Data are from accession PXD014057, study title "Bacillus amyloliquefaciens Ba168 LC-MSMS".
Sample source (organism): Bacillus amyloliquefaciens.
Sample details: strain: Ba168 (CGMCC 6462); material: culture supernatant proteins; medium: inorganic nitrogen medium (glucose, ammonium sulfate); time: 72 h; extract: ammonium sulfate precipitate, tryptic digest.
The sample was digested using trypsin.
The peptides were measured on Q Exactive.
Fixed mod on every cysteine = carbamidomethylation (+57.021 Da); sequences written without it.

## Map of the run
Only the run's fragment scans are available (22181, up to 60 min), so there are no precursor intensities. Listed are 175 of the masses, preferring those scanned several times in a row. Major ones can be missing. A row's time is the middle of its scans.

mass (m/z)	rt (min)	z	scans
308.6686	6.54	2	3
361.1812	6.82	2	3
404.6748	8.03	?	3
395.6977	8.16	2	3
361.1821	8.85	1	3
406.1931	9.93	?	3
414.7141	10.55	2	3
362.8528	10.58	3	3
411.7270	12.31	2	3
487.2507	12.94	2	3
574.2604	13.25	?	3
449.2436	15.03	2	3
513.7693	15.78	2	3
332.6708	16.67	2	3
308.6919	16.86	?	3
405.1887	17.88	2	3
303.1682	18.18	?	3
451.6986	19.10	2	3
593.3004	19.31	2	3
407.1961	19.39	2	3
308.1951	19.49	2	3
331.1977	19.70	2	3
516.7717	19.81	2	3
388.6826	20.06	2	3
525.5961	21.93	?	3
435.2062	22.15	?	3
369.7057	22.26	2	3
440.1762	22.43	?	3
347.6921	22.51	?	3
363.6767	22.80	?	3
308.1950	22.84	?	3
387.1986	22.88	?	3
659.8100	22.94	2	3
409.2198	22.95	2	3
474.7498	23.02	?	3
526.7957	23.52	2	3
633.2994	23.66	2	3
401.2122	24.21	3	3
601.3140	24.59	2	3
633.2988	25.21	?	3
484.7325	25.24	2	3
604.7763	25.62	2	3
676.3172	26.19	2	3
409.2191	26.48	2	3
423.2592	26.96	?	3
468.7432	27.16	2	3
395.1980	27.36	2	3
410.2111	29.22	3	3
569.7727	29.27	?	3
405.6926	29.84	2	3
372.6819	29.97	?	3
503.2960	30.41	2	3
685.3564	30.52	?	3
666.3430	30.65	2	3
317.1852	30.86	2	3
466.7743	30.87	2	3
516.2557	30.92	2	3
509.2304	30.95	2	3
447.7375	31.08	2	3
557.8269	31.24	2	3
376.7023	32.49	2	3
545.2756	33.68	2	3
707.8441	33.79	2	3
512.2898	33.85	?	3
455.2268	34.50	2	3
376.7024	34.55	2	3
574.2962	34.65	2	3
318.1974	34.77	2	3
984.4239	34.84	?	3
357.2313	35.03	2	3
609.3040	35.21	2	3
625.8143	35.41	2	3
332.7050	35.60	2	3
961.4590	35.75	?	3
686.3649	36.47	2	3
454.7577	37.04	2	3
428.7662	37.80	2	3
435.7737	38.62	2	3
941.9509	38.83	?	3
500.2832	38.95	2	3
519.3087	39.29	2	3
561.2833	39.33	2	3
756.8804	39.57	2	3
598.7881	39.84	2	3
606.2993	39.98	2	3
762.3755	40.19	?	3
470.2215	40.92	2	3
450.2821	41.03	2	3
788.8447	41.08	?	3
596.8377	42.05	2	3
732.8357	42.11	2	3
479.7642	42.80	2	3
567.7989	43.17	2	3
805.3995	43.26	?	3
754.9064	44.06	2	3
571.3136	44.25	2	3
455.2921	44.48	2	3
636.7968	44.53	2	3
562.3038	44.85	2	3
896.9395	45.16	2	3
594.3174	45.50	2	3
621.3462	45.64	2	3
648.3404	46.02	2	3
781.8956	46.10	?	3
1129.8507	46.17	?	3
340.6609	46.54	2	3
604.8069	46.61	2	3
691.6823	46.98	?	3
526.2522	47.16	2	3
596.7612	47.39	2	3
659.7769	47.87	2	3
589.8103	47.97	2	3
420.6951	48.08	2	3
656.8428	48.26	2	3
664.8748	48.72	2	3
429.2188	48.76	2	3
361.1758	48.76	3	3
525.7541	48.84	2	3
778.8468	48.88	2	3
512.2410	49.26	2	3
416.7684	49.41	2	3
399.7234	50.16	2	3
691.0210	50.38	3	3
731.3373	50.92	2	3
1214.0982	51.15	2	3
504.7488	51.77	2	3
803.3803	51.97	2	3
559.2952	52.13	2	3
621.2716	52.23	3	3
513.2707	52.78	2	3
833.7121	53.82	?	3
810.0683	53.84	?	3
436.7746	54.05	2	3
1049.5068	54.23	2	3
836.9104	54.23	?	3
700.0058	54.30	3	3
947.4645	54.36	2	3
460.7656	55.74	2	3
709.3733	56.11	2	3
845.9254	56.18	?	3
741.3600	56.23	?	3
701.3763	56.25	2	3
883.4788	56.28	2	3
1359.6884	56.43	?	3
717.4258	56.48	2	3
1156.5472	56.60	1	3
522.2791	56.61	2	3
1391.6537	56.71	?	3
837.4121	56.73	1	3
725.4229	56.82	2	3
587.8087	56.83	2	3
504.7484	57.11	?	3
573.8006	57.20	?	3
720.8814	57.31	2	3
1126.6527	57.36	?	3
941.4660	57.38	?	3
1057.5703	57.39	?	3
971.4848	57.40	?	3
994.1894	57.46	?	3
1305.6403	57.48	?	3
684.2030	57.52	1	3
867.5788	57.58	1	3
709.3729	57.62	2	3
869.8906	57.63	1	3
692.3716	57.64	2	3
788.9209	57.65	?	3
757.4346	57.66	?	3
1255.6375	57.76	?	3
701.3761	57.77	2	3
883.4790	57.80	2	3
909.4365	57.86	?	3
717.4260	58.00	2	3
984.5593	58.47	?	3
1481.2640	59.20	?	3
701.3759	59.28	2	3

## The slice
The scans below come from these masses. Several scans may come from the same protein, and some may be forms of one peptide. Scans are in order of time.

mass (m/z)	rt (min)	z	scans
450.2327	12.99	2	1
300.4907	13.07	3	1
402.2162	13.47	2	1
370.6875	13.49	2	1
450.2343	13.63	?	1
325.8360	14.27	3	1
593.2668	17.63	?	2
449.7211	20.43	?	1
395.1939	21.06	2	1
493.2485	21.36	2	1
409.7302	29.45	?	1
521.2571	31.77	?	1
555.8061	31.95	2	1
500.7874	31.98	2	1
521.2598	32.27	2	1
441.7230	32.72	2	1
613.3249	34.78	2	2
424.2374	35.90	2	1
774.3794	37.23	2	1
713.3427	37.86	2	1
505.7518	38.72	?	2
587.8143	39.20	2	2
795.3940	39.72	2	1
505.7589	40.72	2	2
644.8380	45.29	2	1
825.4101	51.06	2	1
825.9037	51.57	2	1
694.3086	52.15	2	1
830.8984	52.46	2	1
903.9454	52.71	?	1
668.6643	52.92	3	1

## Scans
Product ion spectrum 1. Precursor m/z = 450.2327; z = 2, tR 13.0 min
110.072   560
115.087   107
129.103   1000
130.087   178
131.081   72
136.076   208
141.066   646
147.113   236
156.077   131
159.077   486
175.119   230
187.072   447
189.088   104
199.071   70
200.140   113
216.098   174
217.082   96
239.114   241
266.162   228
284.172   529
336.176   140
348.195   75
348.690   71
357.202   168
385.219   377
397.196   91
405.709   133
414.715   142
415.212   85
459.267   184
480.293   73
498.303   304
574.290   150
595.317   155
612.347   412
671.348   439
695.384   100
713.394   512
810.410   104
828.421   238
Match: ADTNLTHK
Match probability: 0.99
Explained peaks: 129.103 = y1-H2O, 110.072 = immonium H, 284.172 = y2, 713.394 = y6, 159.077 = a2, 187.072 = b2, 612.347 = y5, 385.219 = y3, 498.303 = y4, 239.114 = TH internal, 828.421 = y7, 147.113 = y1, 266.162 = y2-H2O, 130.087 = y1-NH3, 216.098 = TN internal, 357.202 = y6^2+, 595.317 = y5-NH3, 414.715 = y7^2+, 405.709 = y7-H2O^2+, 189.088 = DT-CO internal, 810.410 = y7-H2O, 695.384 = y6-H2O, 217.082 = DT internal, 348.195 = y6-H2O^2+, 480.293 = y4-H2O, 348.690 = y6-NH3^2+, 199.071 = DT-H2O internal

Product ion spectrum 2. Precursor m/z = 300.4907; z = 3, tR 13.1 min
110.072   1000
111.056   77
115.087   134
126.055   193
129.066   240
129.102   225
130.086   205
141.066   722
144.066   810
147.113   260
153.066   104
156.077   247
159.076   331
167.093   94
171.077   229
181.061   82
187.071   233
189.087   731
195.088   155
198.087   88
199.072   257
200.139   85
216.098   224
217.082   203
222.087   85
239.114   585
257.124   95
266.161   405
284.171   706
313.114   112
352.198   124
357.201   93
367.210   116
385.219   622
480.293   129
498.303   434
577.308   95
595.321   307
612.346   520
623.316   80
The same neutral mass as scan 1, in a different charge state and at about the same time. Shared peaks include that scan's b2, y1, y2, y3, y4, y5 and y6^2+.
Match: ADTNLTHK
Match probability: 0.99
Explained peaks: 110.072 = immonium H, 189.087 = DT-CO internal, 284.171 = y2, 385.219 = y3, 239.114 = TH internal, 612.346 = y5, 498.303 = y4, 266.161 = y2-H2O, 159.076 = a2, 595.321 = y5-NH3, 147.113 = y1, 199.072 = DT-H2O internal, 187.071 = b2, 129.102 = y1-H2O, 216.098 = TN internal, 130.086 = y1-NH3, 217.082 = DT internal, 480.293 = y4-H2O, 352.198 = LTH internal, 367.210 = y3-H2O, 357.201 = y6^2+, 198.087 = TN-H2O internal

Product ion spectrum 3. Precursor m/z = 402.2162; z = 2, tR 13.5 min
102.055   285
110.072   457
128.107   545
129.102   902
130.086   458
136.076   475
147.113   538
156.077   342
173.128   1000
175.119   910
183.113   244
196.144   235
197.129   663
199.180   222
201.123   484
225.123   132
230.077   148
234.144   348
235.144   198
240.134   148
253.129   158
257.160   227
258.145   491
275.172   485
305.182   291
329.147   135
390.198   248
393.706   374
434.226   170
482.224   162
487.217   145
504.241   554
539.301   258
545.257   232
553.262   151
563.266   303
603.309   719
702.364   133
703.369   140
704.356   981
Match: VTVNDQK
Match probability: 0.99
Explained peaks: 173.128 = a2, 704.356 = y6, 129.102 = y1-H2O, 603.309 = y5, 504.241 = y4, 147.113 = y1, 258.145 = y2-NH3, 275.172 = y2, 201.123 = b2, 130.086 = y1-NH3, 393.706 = parent-NH3^2+, 390.198 = y3, 183.113 = b2-H2O, 257.160 = y2-H2O, 230.077 = ND internal, 487.217 = y4-NH3, 329.147 = VND internal

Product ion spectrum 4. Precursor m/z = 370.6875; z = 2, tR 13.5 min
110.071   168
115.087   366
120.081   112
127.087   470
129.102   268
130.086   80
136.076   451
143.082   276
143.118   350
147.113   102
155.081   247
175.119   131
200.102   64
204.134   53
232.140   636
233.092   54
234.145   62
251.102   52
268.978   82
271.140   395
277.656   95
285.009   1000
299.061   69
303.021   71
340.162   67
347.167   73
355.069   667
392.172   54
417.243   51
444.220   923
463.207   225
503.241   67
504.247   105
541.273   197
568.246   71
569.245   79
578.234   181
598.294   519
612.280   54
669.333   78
Match: AAGPPDGR
Match probability: 0.99
Explained peaks: 444.220 = y4, 232.140 = y2, 598.294 = y6, 127.087 = GP-CO internal, 271.140 = y5^2+, 115.087 = a2, 143.082 = b2, 155.081 = GP internal, 541.273 = y5, 175.119 = y1, 669.333 = y7, 347.167 = y3, 200.102 = b3

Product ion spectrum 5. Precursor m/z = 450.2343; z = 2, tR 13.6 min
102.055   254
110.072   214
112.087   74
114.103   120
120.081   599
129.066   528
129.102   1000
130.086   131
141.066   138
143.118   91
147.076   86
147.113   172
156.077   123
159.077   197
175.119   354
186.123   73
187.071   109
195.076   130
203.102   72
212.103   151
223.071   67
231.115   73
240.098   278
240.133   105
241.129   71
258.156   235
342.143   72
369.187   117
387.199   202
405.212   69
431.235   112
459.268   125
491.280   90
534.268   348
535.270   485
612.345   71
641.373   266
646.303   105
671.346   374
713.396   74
Same precursor as scan 1. The peaks in common include scan 1's b2, y1, y5 and y6.
Match: ADTNLTHK
Match probability: 0.90
Explained peaks: 129.102 = y1-H2O, 110.072 = immonium H, 159.077 = a2, 147.113 = y1, 130.086 = y1-NH3, 187.071 = b2, 713.396 = y6, 612.345 = y5

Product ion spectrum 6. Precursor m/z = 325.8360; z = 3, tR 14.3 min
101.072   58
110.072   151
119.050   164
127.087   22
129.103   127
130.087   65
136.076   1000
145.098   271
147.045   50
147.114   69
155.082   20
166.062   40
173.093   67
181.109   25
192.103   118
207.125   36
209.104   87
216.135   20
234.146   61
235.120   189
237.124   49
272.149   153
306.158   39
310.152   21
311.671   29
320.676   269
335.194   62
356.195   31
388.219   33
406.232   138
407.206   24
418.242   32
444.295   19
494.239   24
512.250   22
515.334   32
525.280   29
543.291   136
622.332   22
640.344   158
Match: YTAPHATSK
Match probability: 0.99
Explained peaks: 136.076 = immonium Y, 145.098 = TA-CO internal, 320.676 = y6^2+, 235.120 = PH internal, 640.344 = y6, 272.149 = y5^2+, 110.072 = immonium H, 406.232 = y4, 543.291 = y5, 129.103 = y1-H2O, 209.104 = HA internal, 147.114 = y1, 173.093 = TA internal, 130.087 = y1-NH3, 335.194 = y3, 234.146 = y2, 237.124 = a2, 306.158 = APH internal, 207.125 = PH-CO internal, 388.219 = y4-H2O, 356.195 = y7^2+, 311.671 = y6-H2O^2+, 525.280 = y5-H2O, 181.109 = HA-CO internal, 407.206 = TAPH internal, 494.239 = PHATS internal, 622.332 = y6-H2O, 310.152 = HAT internal, 155.082 = TA-H2O internal, 216.135 = y2-H2O

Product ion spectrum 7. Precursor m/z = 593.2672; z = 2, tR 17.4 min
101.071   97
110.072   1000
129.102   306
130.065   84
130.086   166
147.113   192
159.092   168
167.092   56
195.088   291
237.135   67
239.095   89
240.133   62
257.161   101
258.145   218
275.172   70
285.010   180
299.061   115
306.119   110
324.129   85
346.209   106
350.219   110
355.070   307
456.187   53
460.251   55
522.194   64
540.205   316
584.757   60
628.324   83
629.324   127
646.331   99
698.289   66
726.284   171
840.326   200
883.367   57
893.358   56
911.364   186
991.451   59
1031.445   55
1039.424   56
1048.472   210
Match: HGETDWNAQK
Match probability: 0.99
Explained peaks: 110.072 = immonium H, 540.205 = b5, 129.102 = y1-H2O, 195.088 = b2, 258.145 = y2-NH3, 1048.472 = y9, 840.326 = b7, 147.113 = y1, 911.364 = b8, 726.284 = b6, 159.092 = immonium W, 130.086 = y1-NH3, 306.119 = b3-H2O, 346.209 = y3, 257.161 = y2-H2O, 646.331 = y5, 101.071 = immonium Q, 324.129 = b3, 275.172 = y2, 698.289 = a6, 522.194 = b5-H2O, 584.757 = parent-NH3^2+, 991.451 = y8, 883.367 = a8, 893.358 = b8-H2O, 167.092 = a2, 1039.424 = b9, 460.251 = y4, 1031.445 = y9-NH3, 456.187 = b8^2+

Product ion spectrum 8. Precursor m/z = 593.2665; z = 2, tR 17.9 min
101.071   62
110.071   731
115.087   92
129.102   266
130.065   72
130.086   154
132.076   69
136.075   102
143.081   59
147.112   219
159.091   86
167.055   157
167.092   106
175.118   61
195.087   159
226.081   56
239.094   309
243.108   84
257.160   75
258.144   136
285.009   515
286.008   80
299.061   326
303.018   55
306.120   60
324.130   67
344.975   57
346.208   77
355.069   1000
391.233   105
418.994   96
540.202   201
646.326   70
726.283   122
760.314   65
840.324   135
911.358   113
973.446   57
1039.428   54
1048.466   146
The same precursor as scan 7. The peaks in common include scan 7's b6, b7, b8, b9, y1, y3, y5 and y9.
Match: HGETDWNAQK
Match probability: 0.99
Explained peaks: 110.071 = immonium H, 129.102 = y1-H2O, 147.112 = y1, 540.202 = b5, 195.087 = b2, 130.086 = y1-NH3, 1048.466 = y9, 258.144 = y2-NH3, 840.324 = b7, 726.283 = b6, 911.358 = b8, 167.092 = a2, 159.091 = immonium W, 346.208 = y3, 257.160 = y2-H2O, 646.326 = y5, 324.130 = b3, 101.071 = immonium Q, 306.120 = b3-H2O, 1039.428 = b9

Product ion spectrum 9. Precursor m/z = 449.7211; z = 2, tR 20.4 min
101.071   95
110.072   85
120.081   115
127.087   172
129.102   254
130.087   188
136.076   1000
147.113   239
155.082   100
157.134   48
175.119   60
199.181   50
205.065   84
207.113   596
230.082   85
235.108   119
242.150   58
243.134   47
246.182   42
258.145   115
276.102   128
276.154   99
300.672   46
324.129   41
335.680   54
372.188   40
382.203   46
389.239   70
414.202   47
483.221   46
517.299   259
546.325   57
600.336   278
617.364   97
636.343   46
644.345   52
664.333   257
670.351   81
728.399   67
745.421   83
Match: AYM[+15.9949]GALEK
Match probability: 0.99
Explained peaks: 136.076 = immonium Y, 207.113 = a2, 600.336 = y6-CH4SO, 517.299 = y5, 664.333 = y6, 129.102 = y1-H2O, 147.113 = y1, 130.087 = y1-NH3, 276.102 = M[+15.9949]GA internal, 235.108 = b2, 258.145 = y2-H2O, 276.154 = y2, 205.065 = M[+15.9949]G internal, 389.239 = y3, 242.150 = GAL internal, 243.134 = LE internal, 414.202 = y7^2+, 382.203 = y7-CH4SO^2+

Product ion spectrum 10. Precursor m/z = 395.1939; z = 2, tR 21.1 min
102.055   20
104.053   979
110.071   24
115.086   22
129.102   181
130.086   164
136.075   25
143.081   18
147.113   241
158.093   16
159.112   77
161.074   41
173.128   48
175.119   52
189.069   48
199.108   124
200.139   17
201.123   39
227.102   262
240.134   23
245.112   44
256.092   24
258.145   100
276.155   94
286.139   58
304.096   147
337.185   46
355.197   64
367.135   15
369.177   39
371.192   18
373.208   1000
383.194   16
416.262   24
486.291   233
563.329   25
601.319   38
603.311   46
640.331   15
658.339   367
Match: MGDIPEK
Match probability: 0.99
Explained peaks: 373.208 = y3, 104.053 = immonium M, 658.339 = y6, 227.102 = PE internal, 147.113 = y1, 486.291 = y4, 129.102 = y1-H2O, 130.086 = y1-NH3, 304.096 = b3, 199.108 = PE-CO internal, 258.145 = y2-H2O, 276.155 = y2, 355.197 = y3-H2O, 286.139 = GDI internal, 189.069 = b2, 161.074 = a2, 601.319 = y5, 102.055 = immonium E, 383.194 = GDIP internal, 640.331 = y6-H2O

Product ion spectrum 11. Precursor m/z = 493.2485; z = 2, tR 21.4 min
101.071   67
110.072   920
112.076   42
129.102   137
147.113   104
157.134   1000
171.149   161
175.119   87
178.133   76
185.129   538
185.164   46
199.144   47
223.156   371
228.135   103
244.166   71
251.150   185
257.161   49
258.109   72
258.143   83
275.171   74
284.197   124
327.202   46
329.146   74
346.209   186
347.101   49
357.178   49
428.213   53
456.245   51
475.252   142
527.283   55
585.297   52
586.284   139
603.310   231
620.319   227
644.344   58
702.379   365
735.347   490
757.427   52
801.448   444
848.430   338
Match: HLDACITR
Match probability: 0.99
Explained peaks: 110.072 = immonium H, 735.347 = y6, 223.156 = a2, 848.430 = y7, 620.319 = y5, 251.150 = b2, 175.119 = y1, 347.101 = DAC internal
Another precursor seems to contribute: AIVVQEAQK, charge 2, m/z 493.29; its peaks: 147.113 = y1, 185.129 = b2, 275.171 = y2, 284.197 = b3, 346.209 = y3, 475.252 = y4, 603.310 = y5, 702.379 = y6, 801.448 = y7

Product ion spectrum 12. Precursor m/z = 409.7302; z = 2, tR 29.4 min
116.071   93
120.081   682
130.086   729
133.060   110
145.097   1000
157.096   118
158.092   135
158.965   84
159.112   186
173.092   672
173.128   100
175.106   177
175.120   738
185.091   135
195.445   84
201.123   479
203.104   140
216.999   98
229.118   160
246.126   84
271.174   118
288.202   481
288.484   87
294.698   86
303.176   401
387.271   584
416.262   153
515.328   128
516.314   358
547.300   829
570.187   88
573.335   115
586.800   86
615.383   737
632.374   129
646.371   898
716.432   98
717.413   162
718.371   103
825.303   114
Match: TAVCLVR
Match probability: 0.98
Explained peaks: 145.097 = a2, 646.371 = y5, 547.300 = y4, 175.120 = y1, 173.092 = b2, 387.271 = y3, 717.413 = y6, 158.092 = y1-NH3

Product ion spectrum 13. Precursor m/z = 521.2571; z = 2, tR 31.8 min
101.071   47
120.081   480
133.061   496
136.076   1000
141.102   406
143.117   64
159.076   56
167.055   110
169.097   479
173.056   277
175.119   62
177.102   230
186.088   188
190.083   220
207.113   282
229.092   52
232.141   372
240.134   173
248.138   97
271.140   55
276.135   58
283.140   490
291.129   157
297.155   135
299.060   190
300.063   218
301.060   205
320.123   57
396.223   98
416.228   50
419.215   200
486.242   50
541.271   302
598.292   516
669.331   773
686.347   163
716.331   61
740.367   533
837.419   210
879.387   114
Compared with scan 4, the neutral mass is about 301.14 Da heavier. Recurring here: that scan's y1, y2, y5, y5^2+ and y7.
Match: GFPAAGPPDGR
Match probability: 0.99
Explained peaks: 669.331 = y7, 740.367 = y8, 598.292 = b7, 120.081 = immonium F, 232.141 = y2, 541.271 = y5, 177.102 = a2, 837.419 = y9, 419.215 = y9^2+, 240.134 = PAA internal, 297.155 = PAAG internal, 175.119 = y1, 271.140 = y5^2+

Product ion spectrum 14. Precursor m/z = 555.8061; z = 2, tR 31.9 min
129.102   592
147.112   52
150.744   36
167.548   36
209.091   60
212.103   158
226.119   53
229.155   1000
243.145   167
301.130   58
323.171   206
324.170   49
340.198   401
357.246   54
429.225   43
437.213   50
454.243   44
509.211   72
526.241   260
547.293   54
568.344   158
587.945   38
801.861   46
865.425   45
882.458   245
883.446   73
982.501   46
Match: KNWNPNKPL
Match probability: 0.99
Explained peaks: 229.155 = y2, 340.198 = PNK internal, 526.241 = b4-NH3, 882.458 = b7, 243.145 = b2, 212.103 = NP internal, 568.344 = y5, 301.130 = NW internal, 547.293 = parent-NH3^2+, 357.246 = y3, 226.119 = b2-NH3, 982.501 = y8, 865.425 = b7-NH3, 454.243 = NPNK internal, 429.225 = b3

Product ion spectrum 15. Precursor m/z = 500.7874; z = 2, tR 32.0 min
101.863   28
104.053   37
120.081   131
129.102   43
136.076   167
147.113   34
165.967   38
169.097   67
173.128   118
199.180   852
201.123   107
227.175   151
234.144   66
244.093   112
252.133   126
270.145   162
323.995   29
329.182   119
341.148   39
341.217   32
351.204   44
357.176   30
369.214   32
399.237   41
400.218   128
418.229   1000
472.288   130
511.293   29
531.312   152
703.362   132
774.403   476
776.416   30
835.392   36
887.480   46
Match: IIAGDIPSSK
Match probability: 0.99
Explained peaks: 418.229 = y4, 199.180 = a2, 774.403 = y8, 531.312 = y5, 227.175 = b2, 703.362 = y7, 400.218 = y4-H2O, 244.093 = AGD internal, 234.144 = y2, 887.480 = y9, 129.102 = y1-H2O, 147.113 = y1, 357.176 = IAGD internal

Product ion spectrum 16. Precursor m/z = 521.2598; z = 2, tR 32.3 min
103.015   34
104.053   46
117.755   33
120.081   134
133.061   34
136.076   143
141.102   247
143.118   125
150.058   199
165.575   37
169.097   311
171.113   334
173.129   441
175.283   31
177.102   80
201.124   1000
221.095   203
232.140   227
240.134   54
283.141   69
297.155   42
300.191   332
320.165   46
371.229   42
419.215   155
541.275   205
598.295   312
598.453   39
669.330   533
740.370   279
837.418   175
The same precursor as scan 13. Recurring here: scan 13's b7, y2, y5, y7, y8, y9 and y9^2+.
Match: GFPAAGPPDGR
Match probability: 0.99
Explained peaks: 669.330 = y7, 598.295 = b7, 740.370 = y8, 232.140 = y2, 541.275 = y5, 837.418 = y9, 419.215 = y9^2+, 120.081 = immonium F, 177.102 = a2, 240.134 = PAA internal, 297.155 = PAAG internal

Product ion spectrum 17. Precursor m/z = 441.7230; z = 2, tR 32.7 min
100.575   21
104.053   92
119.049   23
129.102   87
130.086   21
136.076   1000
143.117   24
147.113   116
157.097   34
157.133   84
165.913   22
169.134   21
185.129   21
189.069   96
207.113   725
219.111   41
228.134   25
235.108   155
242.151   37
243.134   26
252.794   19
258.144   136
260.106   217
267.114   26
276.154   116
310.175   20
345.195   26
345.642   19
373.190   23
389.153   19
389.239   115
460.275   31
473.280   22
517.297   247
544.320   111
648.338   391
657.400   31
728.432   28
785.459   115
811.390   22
Compared with scan 9, this peptide measures about 16.00 Da lighter. Recurring here: scan 9's b2, y1, y2, y3 and y5. Shifted by that mass: scan 9's y6 to 648.338.
Match: AYMGALEK
Match probability: 0.99
Explained peaks: 136.076 = immonium Y, 207.113 = a2, 648.338 = y6, 517.297 = y5, 260.106 = MGA internal, 235.108 = b2, 258.144 = y2-H2O, 276.154 = y2, 147.113 = y1, 389.239 = y3, 189.069 = MG internal, 104.053 = immonium M, 129.102 = y1-H2O, 157.133 = AL-CO internal, 242.151 = GAL internal, 460.275 = y4, 243.134 = LE internal, 373.190 = MGAL internal, 185.129 = AL internal, 130.086 = y1-NH3

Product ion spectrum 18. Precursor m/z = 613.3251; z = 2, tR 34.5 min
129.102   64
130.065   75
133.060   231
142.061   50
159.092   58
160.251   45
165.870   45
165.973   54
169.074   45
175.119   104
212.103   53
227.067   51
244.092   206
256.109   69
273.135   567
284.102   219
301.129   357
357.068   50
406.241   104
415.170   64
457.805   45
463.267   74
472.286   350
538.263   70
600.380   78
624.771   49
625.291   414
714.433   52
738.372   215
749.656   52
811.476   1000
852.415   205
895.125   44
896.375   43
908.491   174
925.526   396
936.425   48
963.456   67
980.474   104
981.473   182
Match: NWNPNKPLSR
Match probability: 0.99
Explained peaks: 811.476 = y7, 273.135 = a2, 925.526 = y8, 301.129 = b2, 472.286 = y4, 284.102 = b2-NH3, 908.491 = y8-NH3, 175.119 = y1, 406.241 = y7^2+, 600.380 = y5, 463.267 = y8^2+, 415.170 = b3, 159.092 = immonium W, 212.103 = NP internal

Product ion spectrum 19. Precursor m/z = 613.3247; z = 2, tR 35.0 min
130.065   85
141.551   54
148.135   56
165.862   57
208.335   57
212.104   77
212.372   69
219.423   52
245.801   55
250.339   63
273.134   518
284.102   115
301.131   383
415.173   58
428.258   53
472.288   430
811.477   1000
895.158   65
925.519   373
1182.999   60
Same precursor as scan 18. Recurring here: that scan's b2, b3, y4, y7 and y8.
Match: NWNPNKPLSR
Match probability: 0.90
Explained peaks: 811.477 = y7, 273.134 = a2, 472.288 = y4, 301.131 = b2, 925.519 = y8, 284.102 = b2-NH3, 212.104 = NP internal, 415.173 = b3

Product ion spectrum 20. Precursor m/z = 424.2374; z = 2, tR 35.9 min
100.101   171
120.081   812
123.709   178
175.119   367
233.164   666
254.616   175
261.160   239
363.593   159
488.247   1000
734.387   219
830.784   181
Match: IFVPTDR
Match probability: 0.98
Explained peaks: 488.247 = y4, 120.081 = immonium F, 233.164 = a2, 175.119 = y1, 261.160 = b2, 734.387 = y6

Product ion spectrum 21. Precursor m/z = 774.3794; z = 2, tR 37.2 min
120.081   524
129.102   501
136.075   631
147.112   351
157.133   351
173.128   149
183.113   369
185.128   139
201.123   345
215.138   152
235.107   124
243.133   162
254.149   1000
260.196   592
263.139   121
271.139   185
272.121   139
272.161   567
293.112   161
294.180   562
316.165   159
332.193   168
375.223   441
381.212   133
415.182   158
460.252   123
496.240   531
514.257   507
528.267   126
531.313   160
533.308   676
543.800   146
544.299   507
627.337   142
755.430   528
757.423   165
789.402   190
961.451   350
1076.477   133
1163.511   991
Match: LSAISDGDTDIQNAK
Match probability: 0.99
Explained peaks: 254.149 = b3-H2O, 1163.511 = y11, 272.161 = b3, 129.102 = y1-H2O, 183.113 = b2-H2O, 147.112 = y1, 961.451 = y9, 201.123 = b2, 789.402 = y7, 332.193 = y3, 173.128 = a2, 1076.477 = y10, 460.252 = y4

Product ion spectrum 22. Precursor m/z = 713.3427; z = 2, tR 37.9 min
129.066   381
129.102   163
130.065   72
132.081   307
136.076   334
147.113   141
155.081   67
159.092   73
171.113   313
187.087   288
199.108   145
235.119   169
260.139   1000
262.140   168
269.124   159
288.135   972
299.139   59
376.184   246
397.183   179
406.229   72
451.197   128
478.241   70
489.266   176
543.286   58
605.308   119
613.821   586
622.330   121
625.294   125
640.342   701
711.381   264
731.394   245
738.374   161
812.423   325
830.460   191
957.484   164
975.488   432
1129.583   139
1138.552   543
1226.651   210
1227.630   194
Compared with scan 6, this peptide measures about 450.18 Da heavier. The peaks in common include that scan's y1, y4, y5 and y6.
Match: TWYYTAPHATSK
Match probability: 0.99
Explained peaks: 260.139 = a2, 288.135 = b2, 640.342 = y6, 1138.552 = y10, 975.488 = y9, 136.076 = immonium Y, 812.423 = y8, 711.381 = y7, 397.183 = HATS internal, 235.119 = PH internal, 957.484 = y9-H2O, 129.102 = y1-H2O, 147.113 = y1, 451.197 = b3, 622.330 = y6-H2O, 159.092 = immonium W, 406.229 = y4, 543.286 = y5

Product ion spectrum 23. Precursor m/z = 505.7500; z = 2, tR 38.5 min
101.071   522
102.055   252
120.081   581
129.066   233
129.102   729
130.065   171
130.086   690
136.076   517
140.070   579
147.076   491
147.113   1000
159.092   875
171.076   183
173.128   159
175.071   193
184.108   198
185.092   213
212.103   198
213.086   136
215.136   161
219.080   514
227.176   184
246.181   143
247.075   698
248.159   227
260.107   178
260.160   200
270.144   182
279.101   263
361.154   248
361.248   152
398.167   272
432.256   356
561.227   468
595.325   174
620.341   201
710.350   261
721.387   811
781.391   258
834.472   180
Match: QTADYWVK
Match probability: 0.99
Explained peaks: 147.113 = y1, 159.092 = immonium W, 129.102 = y1-H2O, 130.086 = y1-NH3, 101.071 = a1, 136.076 = immonium Y, 561.227 = b5-H2O, 432.256 = y3, 398.167 = b4-H2O, 710.350 = y5, 781.391 = y6, 212.103 = b2-H2O, 595.325 = y4, 246.181 = y2, 213.086 = b2-NH3

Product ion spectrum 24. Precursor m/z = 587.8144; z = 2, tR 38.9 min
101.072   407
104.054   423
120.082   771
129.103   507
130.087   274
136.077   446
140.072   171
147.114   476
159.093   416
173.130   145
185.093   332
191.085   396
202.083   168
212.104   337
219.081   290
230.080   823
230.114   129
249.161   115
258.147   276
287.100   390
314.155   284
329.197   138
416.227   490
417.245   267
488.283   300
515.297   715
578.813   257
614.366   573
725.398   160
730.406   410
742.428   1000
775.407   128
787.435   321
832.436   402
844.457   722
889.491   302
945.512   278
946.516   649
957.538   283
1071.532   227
Match: QTLGWTAAAQK
Match probability: 0.99
Explained peaks: 129.103 = y1-H2O, 147.114 = y1, 159.093 = immonium W, 101.072 = a1, 832.436 = y8, 212.104 = b2-H2O, 488.283 = y5, 945.512 = y9, 258.147 = y2-NH3, 130.087 = y1-NH3, 417.245 = y4, 578.813 = parent-H2O^2+, 230.114 = b2, 775.407 = y7
Another precursor seems to contribute: NDGFQVVSGPR, charge 2, m/z 588.29; its peaks: 230.080 = b2, 287.100 = b3, 416.227 = y4, 515.297 = y5, 614.366 = y6, 889.491 = y8, 946.516 = y9

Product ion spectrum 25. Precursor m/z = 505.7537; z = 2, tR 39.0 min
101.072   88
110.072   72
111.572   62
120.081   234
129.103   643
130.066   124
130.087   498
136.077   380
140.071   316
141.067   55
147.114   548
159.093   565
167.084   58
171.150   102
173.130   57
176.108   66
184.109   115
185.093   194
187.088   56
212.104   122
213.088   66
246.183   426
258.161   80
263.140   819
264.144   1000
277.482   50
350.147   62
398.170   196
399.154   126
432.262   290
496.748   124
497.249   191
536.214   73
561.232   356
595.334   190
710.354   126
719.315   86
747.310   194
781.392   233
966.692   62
Same precursor as scan 23. Shared peaks include scan 23's y1, y2, y3, y4, y5 and y6.
Match: QTADYWVK
Match probability: 0.90
Explained peaks: 129.103 = y1-H2O, 159.093 = immonium W, 147.114 = y1, 130.087 = y1-NH3, 246.183 = y2, 136.077 = immonium Y, 561.232 = b5-H2O, 432.262 = y3, 781.392 = y6, 398.170 = b4-H2O, 747.310 = b6-H2O, 595.334 = y4, 710.354 = y5, 399.154 = b4-NH3, 496.748 = parent-H2O^2+, 212.104 = b2-H2O, 101.072 = a1, 536.214 = ADYW internal, 213.088 = b2-NH3

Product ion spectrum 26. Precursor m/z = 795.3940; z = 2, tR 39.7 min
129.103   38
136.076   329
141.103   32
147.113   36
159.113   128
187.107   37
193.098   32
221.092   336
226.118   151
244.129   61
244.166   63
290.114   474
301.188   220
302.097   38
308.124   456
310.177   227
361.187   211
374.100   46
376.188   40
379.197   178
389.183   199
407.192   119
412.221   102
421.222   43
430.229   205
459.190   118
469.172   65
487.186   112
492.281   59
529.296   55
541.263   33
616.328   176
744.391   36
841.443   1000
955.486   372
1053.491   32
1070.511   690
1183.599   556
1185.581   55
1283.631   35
Match: YGSVIDNPQSVEGPK
Match probability: 0.99
Explained peaks: 841.443 = y8, 1070.511 = y10, 1183.599 = y11, 290.114 = b3-H2O, 308.124 = b3, 955.486 = y9, 221.092 = b2, 136.076 = immonium Y, 301.188 = y3, 430.229 = y4, 389.183 = b4-H2O, 379.197 = a4, 616.328 = y6, 226.118 = PQ internal, 159.113 = SV-CO internal, 407.192 = b4, 412.221 = y4-H2O, 244.166 = y2, 244.129 = GSV internal, 529.296 = y5, 421.222 = y8^2+, 129.103 = y1-H2O, 187.107 = SV internal, 147.113 = y1, 744.391 = y7, 541.263 = PQSVE internal, 1053.491 = y10-NH3, 193.098 = a2

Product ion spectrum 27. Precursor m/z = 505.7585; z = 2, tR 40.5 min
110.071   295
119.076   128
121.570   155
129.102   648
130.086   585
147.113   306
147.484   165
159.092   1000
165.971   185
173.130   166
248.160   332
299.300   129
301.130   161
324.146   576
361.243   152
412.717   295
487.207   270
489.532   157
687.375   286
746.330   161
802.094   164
Match: WHYYITK
Match probability: 0.99
Explained peaks: 159.092 = immonium W, 129.102 = y1-H2O, 130.086 = y1-NH3, 324.146 = b2, 248.160 = y2, 147.113 = y1, 110.071 = immonium H, 412.717 = y6^2+, 687.375 = y5, 487.207 = b3, 301.130 = HY internal, 361.243 = y3

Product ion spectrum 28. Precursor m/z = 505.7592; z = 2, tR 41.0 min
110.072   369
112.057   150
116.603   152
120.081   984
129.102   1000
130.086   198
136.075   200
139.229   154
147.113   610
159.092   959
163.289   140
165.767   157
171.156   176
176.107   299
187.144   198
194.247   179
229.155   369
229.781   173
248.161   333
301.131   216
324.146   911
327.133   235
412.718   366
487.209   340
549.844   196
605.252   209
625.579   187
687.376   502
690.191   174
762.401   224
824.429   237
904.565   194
Same precursor as scan 27. The peaks in common include scan 27's b2, b3, y1, y2, y5 and y6^2+.
Match: WHYYITK
Match probability: 0.98
Explained peaks: 129.102 = y1-H2O, 159.092 = immonium W, 324.146 = b2, 147.113 = y1, 687.376 = y5, 110.072 = immonium H, 412.718 = y6^2+, 487.209 = b3, 248.161 = y2, 824.429 = y6, 327.133 = YY internal, 301.131 = HY internal, 136.075 = immonium Y, 130.086 = y1-NH3

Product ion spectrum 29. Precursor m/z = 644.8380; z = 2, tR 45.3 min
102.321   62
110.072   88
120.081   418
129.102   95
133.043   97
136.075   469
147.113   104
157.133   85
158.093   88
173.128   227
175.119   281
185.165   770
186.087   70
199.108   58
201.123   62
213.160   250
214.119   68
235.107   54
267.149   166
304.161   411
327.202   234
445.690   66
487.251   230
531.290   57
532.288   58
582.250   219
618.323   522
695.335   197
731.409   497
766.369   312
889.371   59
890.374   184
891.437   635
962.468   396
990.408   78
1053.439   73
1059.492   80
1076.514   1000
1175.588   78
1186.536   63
Match: LVNACLSNIER
Match probability: 0.99
Explained peaks: 1076.514 = y9, 185.165 = a2, 891.437 = y7, 618.323 = y5, 731.409 = y6, 304.161 = y2, 962.468 = y8, 175.119 = y1, 213.160 = b2, 327.202 = b3, 173.128 = LS-CO internal, 133.043 = immonium C(cam), 158.093 = y1-NH3, 1059.492 = y9-NH3, 1175.588 = y10, 186.087 = NA internal, 214.119 = VN internal, 201.123 = LS internal, 531.290 = y4

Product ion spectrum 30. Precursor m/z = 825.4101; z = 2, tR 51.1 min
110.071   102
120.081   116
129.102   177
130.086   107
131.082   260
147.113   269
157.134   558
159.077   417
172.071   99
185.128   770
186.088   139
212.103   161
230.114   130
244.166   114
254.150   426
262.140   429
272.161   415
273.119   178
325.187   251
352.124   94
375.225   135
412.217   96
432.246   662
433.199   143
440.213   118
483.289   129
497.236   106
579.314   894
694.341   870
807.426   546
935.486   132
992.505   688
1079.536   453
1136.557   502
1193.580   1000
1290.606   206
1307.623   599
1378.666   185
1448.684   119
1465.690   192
Match: IASANGGSGQIDFGLDK
Match probability: 0.99
Explained peaks: 1193.580 = y12, 579.314 = y5, 694.341 = y6, 185.128 = b2, 992.505 = y9, 432.246 = y4, 1307.623 = y13, 157.134 = a2, 807.426 = y7, 1136.557 = y11, 1079.536 = y10, 262.140 = y2, 254.150 = b3-H2O, 159.077 = AS internal, 272.161 = b3, 147.113 = y1, 131.082 = AS-CO internal, 325.187 = b4-H2O, 1290.606 = y13-NH3, 1465.690 = y15, 1378.666 = y14, 273.119 = SAN internal, 129.102 = y1-H2O, 212.103 = ASA-H2O internal, 186.088 = AN internal, 375.225 = y3, 935.486 = y8, 230.114 = ASA internal, 440.213 = b5-NH3, 120.081 = immonium F, 244.166 = a3, 130.086 = y1-NH3, 497.236 = b6-NH3, 172.071 = NG internal

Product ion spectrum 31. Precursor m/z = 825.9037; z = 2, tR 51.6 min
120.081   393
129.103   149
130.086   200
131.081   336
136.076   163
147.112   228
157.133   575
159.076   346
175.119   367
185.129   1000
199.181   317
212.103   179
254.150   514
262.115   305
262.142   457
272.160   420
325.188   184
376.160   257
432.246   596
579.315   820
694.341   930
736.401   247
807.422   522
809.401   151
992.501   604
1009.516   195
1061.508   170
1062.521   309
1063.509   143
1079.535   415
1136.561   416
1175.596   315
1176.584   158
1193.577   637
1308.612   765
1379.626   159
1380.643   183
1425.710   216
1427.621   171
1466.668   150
Relative to scan 30, this peptide measures about 0.99 Da heavier. Recurring here: scan 30's y4, y5, y6, y7, y9, y10, y11 and y12. Moved by the same mass: that scan's y13 to 1308.612, y14 to 1379.626, y15 to 1466.668.
Match: IASAN[+0.9840]GGSGQIDFGLDK
Match probability: 0.99
Explained peaks: 185.129 = b2, 694.341 = y6, 579.315 = y5, 1308.612 = y13, 1193.577 = y12, 992.501 = y9, 432.246 = y4, 157.133 = a2, 807.422 = y7, 254.150 = b3-H2O, 262.142 = y2, 272.160 = b3, 1136.561 = y11, 1079.535 = y10, 120.081 = immonium F, 159.076 = AS internal, 131.081 = AS-CO internal, 1062.521 = y10-NH3, 147.112 = y1, 130.086 = y1-NH3, 325.188 = b4-H2O, 1061.508 = y10-H2O, 1379.626 = y14, 1466.668 = y15, 129.103 = y1-H2O

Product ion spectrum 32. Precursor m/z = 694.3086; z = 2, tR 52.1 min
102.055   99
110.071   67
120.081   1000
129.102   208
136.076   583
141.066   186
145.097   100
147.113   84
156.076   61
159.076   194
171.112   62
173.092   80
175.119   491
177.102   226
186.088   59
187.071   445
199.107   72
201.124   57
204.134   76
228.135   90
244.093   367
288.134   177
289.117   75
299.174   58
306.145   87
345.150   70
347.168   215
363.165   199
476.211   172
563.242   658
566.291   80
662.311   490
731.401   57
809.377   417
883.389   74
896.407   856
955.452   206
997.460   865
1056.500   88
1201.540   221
Match: GEGFTSFVSEGDR
Match probability: 0.99
Explained peaks: 120.081 = immonium F, 997.460 = y9, 896.407 = y8, 563.242 = y5, 175.119 = y1, 662.311 = y6, 187.071 = b2, 809.377 = y7, 244.093 = b3, 1201.540 = y11, 347.168 = y3, 159.076 = a2, 288.134 = GFT-H2O internal, 476.211 = y4, 102.055 = immonium E, 306.145 = GFT internal

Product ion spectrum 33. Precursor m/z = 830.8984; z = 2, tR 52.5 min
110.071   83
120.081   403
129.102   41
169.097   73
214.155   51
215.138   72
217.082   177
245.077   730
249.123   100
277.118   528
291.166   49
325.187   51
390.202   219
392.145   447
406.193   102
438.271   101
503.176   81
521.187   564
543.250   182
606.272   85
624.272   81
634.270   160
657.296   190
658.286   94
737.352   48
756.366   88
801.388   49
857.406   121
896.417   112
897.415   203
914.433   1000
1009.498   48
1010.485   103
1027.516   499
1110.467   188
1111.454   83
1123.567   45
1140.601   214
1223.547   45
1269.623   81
Match: DEFELIGTVNHDGSK
Match probability: 0.99
Explained peaks: 914.433 = y9, 245.077 = b2, 521.187 = b4, 277.118 = EF internal, 1027.516 = y10, 392.145 = b3, 120.081 = immonium F, 390.202 = FEL internal, 1140.601 = y11, 657.296 = y6, 543.250 = y5, 217.082 = a2, 634.270 = b5, 857.406 = y8, 896.417 = y9-H2O, 1010.485 = y10-NH3, 406.193 = y4, 249.123 = EF-CO internal, 756.366 = y7, 606.272 = a5, 110.071 = immonium H, 503.176 = b4-H2O, 291.166 = y3, 1009.498 = y10-H2O, 1123.567 = y11-NH3, 129.102 = y1-H2O

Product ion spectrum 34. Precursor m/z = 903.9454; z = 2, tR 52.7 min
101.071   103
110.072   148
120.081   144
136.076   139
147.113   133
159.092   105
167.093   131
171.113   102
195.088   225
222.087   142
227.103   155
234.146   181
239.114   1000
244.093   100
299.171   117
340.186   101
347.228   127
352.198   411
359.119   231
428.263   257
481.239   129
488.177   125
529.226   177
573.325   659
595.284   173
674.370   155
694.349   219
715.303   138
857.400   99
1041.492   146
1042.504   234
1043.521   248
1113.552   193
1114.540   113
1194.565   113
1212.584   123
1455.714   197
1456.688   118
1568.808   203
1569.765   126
Match: THIENVYEFTPELSK
Match probability: 0.99
Explained peaks: 239.114 = b2, 573.325 = y5, 352.198 = b3, 694.349 = b6, 1568.808 = y13, 1455.714 = y12, 1113.552 = y9, 234.146 = y2, 595.284 = b5, 227.103 = PE internal, 674.370 = y6, 110.072 = immonium H, 120.081 = immonium F, 136.076 = immonium Y, 147.113 = y1, 481.239 = b4, 347.228 = y3, 340.186 = PEL internal, 244.093 = EN internal, 857.400 = b7

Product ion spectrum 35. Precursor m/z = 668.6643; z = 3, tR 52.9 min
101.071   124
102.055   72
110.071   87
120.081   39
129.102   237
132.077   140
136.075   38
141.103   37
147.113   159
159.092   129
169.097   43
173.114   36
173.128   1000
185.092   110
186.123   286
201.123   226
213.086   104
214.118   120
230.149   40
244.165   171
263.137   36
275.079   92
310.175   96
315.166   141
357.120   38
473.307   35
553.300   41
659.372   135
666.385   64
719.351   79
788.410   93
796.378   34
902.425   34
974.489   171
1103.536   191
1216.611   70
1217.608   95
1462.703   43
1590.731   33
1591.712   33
Match: TVNVEGGMLEWEGETKPK
Match probability: 0.99
Explained peaks: 173.128 = a2, 186.123 = VN-CO internal, 129.102 = y1-H2O, 201.123 = b2, 1103.536 = y9, 244.165 = y2, 974.489 = y8, 147.113 = y1, 315.166 = b3, 659.372 = y6, 159.092 = immonium W, 214.118 = VN internal, 1217.608 = y10 M+1, 788.410 = y7, 102.055 = immonium E, 1216.611 = y10, 230.149 = TK internal, 473.307 = y4, 902.425 = y16^2+, 1590.731 = y14

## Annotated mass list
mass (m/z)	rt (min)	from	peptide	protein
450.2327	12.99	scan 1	ADTNLTHK	Lytic polysaccharide monooxygenase (A0AAP3YG35)
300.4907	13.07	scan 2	ADTNLTHK	Lytic polysaccharide monooxygenase (A0AAP3YG35)
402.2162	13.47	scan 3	VTVNDQK	ptsG
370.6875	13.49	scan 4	AAGPPDGR	Lytic polysaccharide monooxygenase (A0AAP3YG35)
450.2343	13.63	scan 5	ADTNLTHK	Lytic polysaccharide monooxygenase (A0AAP3YG35)
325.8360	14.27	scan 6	YTAPHATSK	Lytic polysaccharide monooxygenase (A0AAP3YG35)
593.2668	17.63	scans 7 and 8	HGETDWNAQK	Histidine phosphatase family protein (A0AAP3YEN9)
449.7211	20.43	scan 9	AYM[+15.9949]GALEK	Lytic polysaccharide monooxygenase (A0AAP3YG35)
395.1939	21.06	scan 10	MGDIPEK	Rhodanese-like domain-containing protein (A0AAP7N7B1)
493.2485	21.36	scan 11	HLDACITR	ptsG
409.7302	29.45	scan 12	TAVCLVR	Histidine phosphatase family protein (A0AAP3YEN9)
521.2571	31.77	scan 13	GFPAAGPPDGR	Lytic polysaccharide monooxygenase (A0AAP3YG35)
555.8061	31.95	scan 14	KNWNPNKPL	Lytic polysaccharide monooxygenase (A0AAP3YG35)
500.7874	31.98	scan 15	IIAGDIPSSK	HIT family protein (A0AAP7NA73)
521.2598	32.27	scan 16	GFPAAGPPDGR	Lytic polysaccharide monooxygenase (A0AAP3YG35)
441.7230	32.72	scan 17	AYMGALEK	Lytic polysaccharide monooxygenase (A0AAP3YG35)
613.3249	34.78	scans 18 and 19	NWNPNKPLSR	Lytic polysaccharide monooxygenase (A0AAP3YG35)
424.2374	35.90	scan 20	IFVPTDR	Lytic polysaccharide monooxygenase (A0AAP3YG35)
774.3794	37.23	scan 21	LSAISDGDTDIQNAK	Histidine phosphatase family protein (A0AAP3YEN9)
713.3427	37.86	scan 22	TWYYTAPHATSK	Lytic polysaccharide monooxygenase (A0AAP3YG35)
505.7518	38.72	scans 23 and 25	QTADYWVK	Lytic polysaccharide monooxygenase (A0AAP3YG35)
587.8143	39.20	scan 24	QTLGWTAAAQK	Lytic polysaccharide monooxygenase (A0AAP3YG35)
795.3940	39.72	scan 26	YGSVIDNPQSVEGPK	Lytic polysaccharide monooxygenase (A0AAP3YG35)
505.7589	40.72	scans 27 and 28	WHYYITK	Lytic polysaccharide monooxygenase (A0AAP3YG35)
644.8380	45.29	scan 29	LVNACLSNIER	Histidine phosphatase family protein (A0AAP3YEN9)
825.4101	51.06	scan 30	IASANGGSGQIDFGLDK	Lytic polysaccharide monooxygenase (A0AAP3YG35)
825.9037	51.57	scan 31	IASAN[+0.9840]GGSGQIDFGLDK	Lytic polysaccharide monooxygenase (A0AAP3YG35)
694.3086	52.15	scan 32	GEGFTSFVSEGDR	ptsG
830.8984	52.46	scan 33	DEFELIGTVNHDGSK	Lytic polysaccharide monooxygenase (A0AAP3YG35)
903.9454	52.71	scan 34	THIENVYEFTPELSK	HIT family protein (A0AAP7NA73)
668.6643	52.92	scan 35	TVNVEGGMLEWEGETKPK	Rhodanese-like domain-containing protein (A0AAP7N7B1)

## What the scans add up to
- Scans 1, 2, 4, 5, 6, 9, 13, 14, 16, 17, 18, 19, 20, 22, 23, 24, 25, 26, 27, 28, 30, 31 and 33: 15 peptides of Lytic polysaccharide monooxygenase (PV946_14480, A0AAP3YG35). These scans cover residues 38-107 and 118-177 of its 206 residues.
- Scans 3, 11 and 32: 3 peptides of Glucose-specific PTS transporter subunit IIBC (ptsG, A0AAP3YE47). These scans cover residues 456-463, 466-472 and 629-641 of its 698 residues.
- Scans 7, 8, 12, 21 and 29: 4 peptides of Histidine phosphatase family protein (PV946_11310, A0AAP3YEN9). These scans cover residues 2-18 and 147-172 of its 191 residues.
- Scans 10 and 35: 2 peptides of Rhodanese-like domain-containing protein (BKP66_10750, A0AAP7N7B1). These scans cover residues 45-51 and 85-102 of its 103 residues.
- Scans 15 and 34: 2 peptides of HIT family protein (BKP66_04620, A0AAP7NA73). These scans cover residues 12-21 and 48-62 of its 145 residues.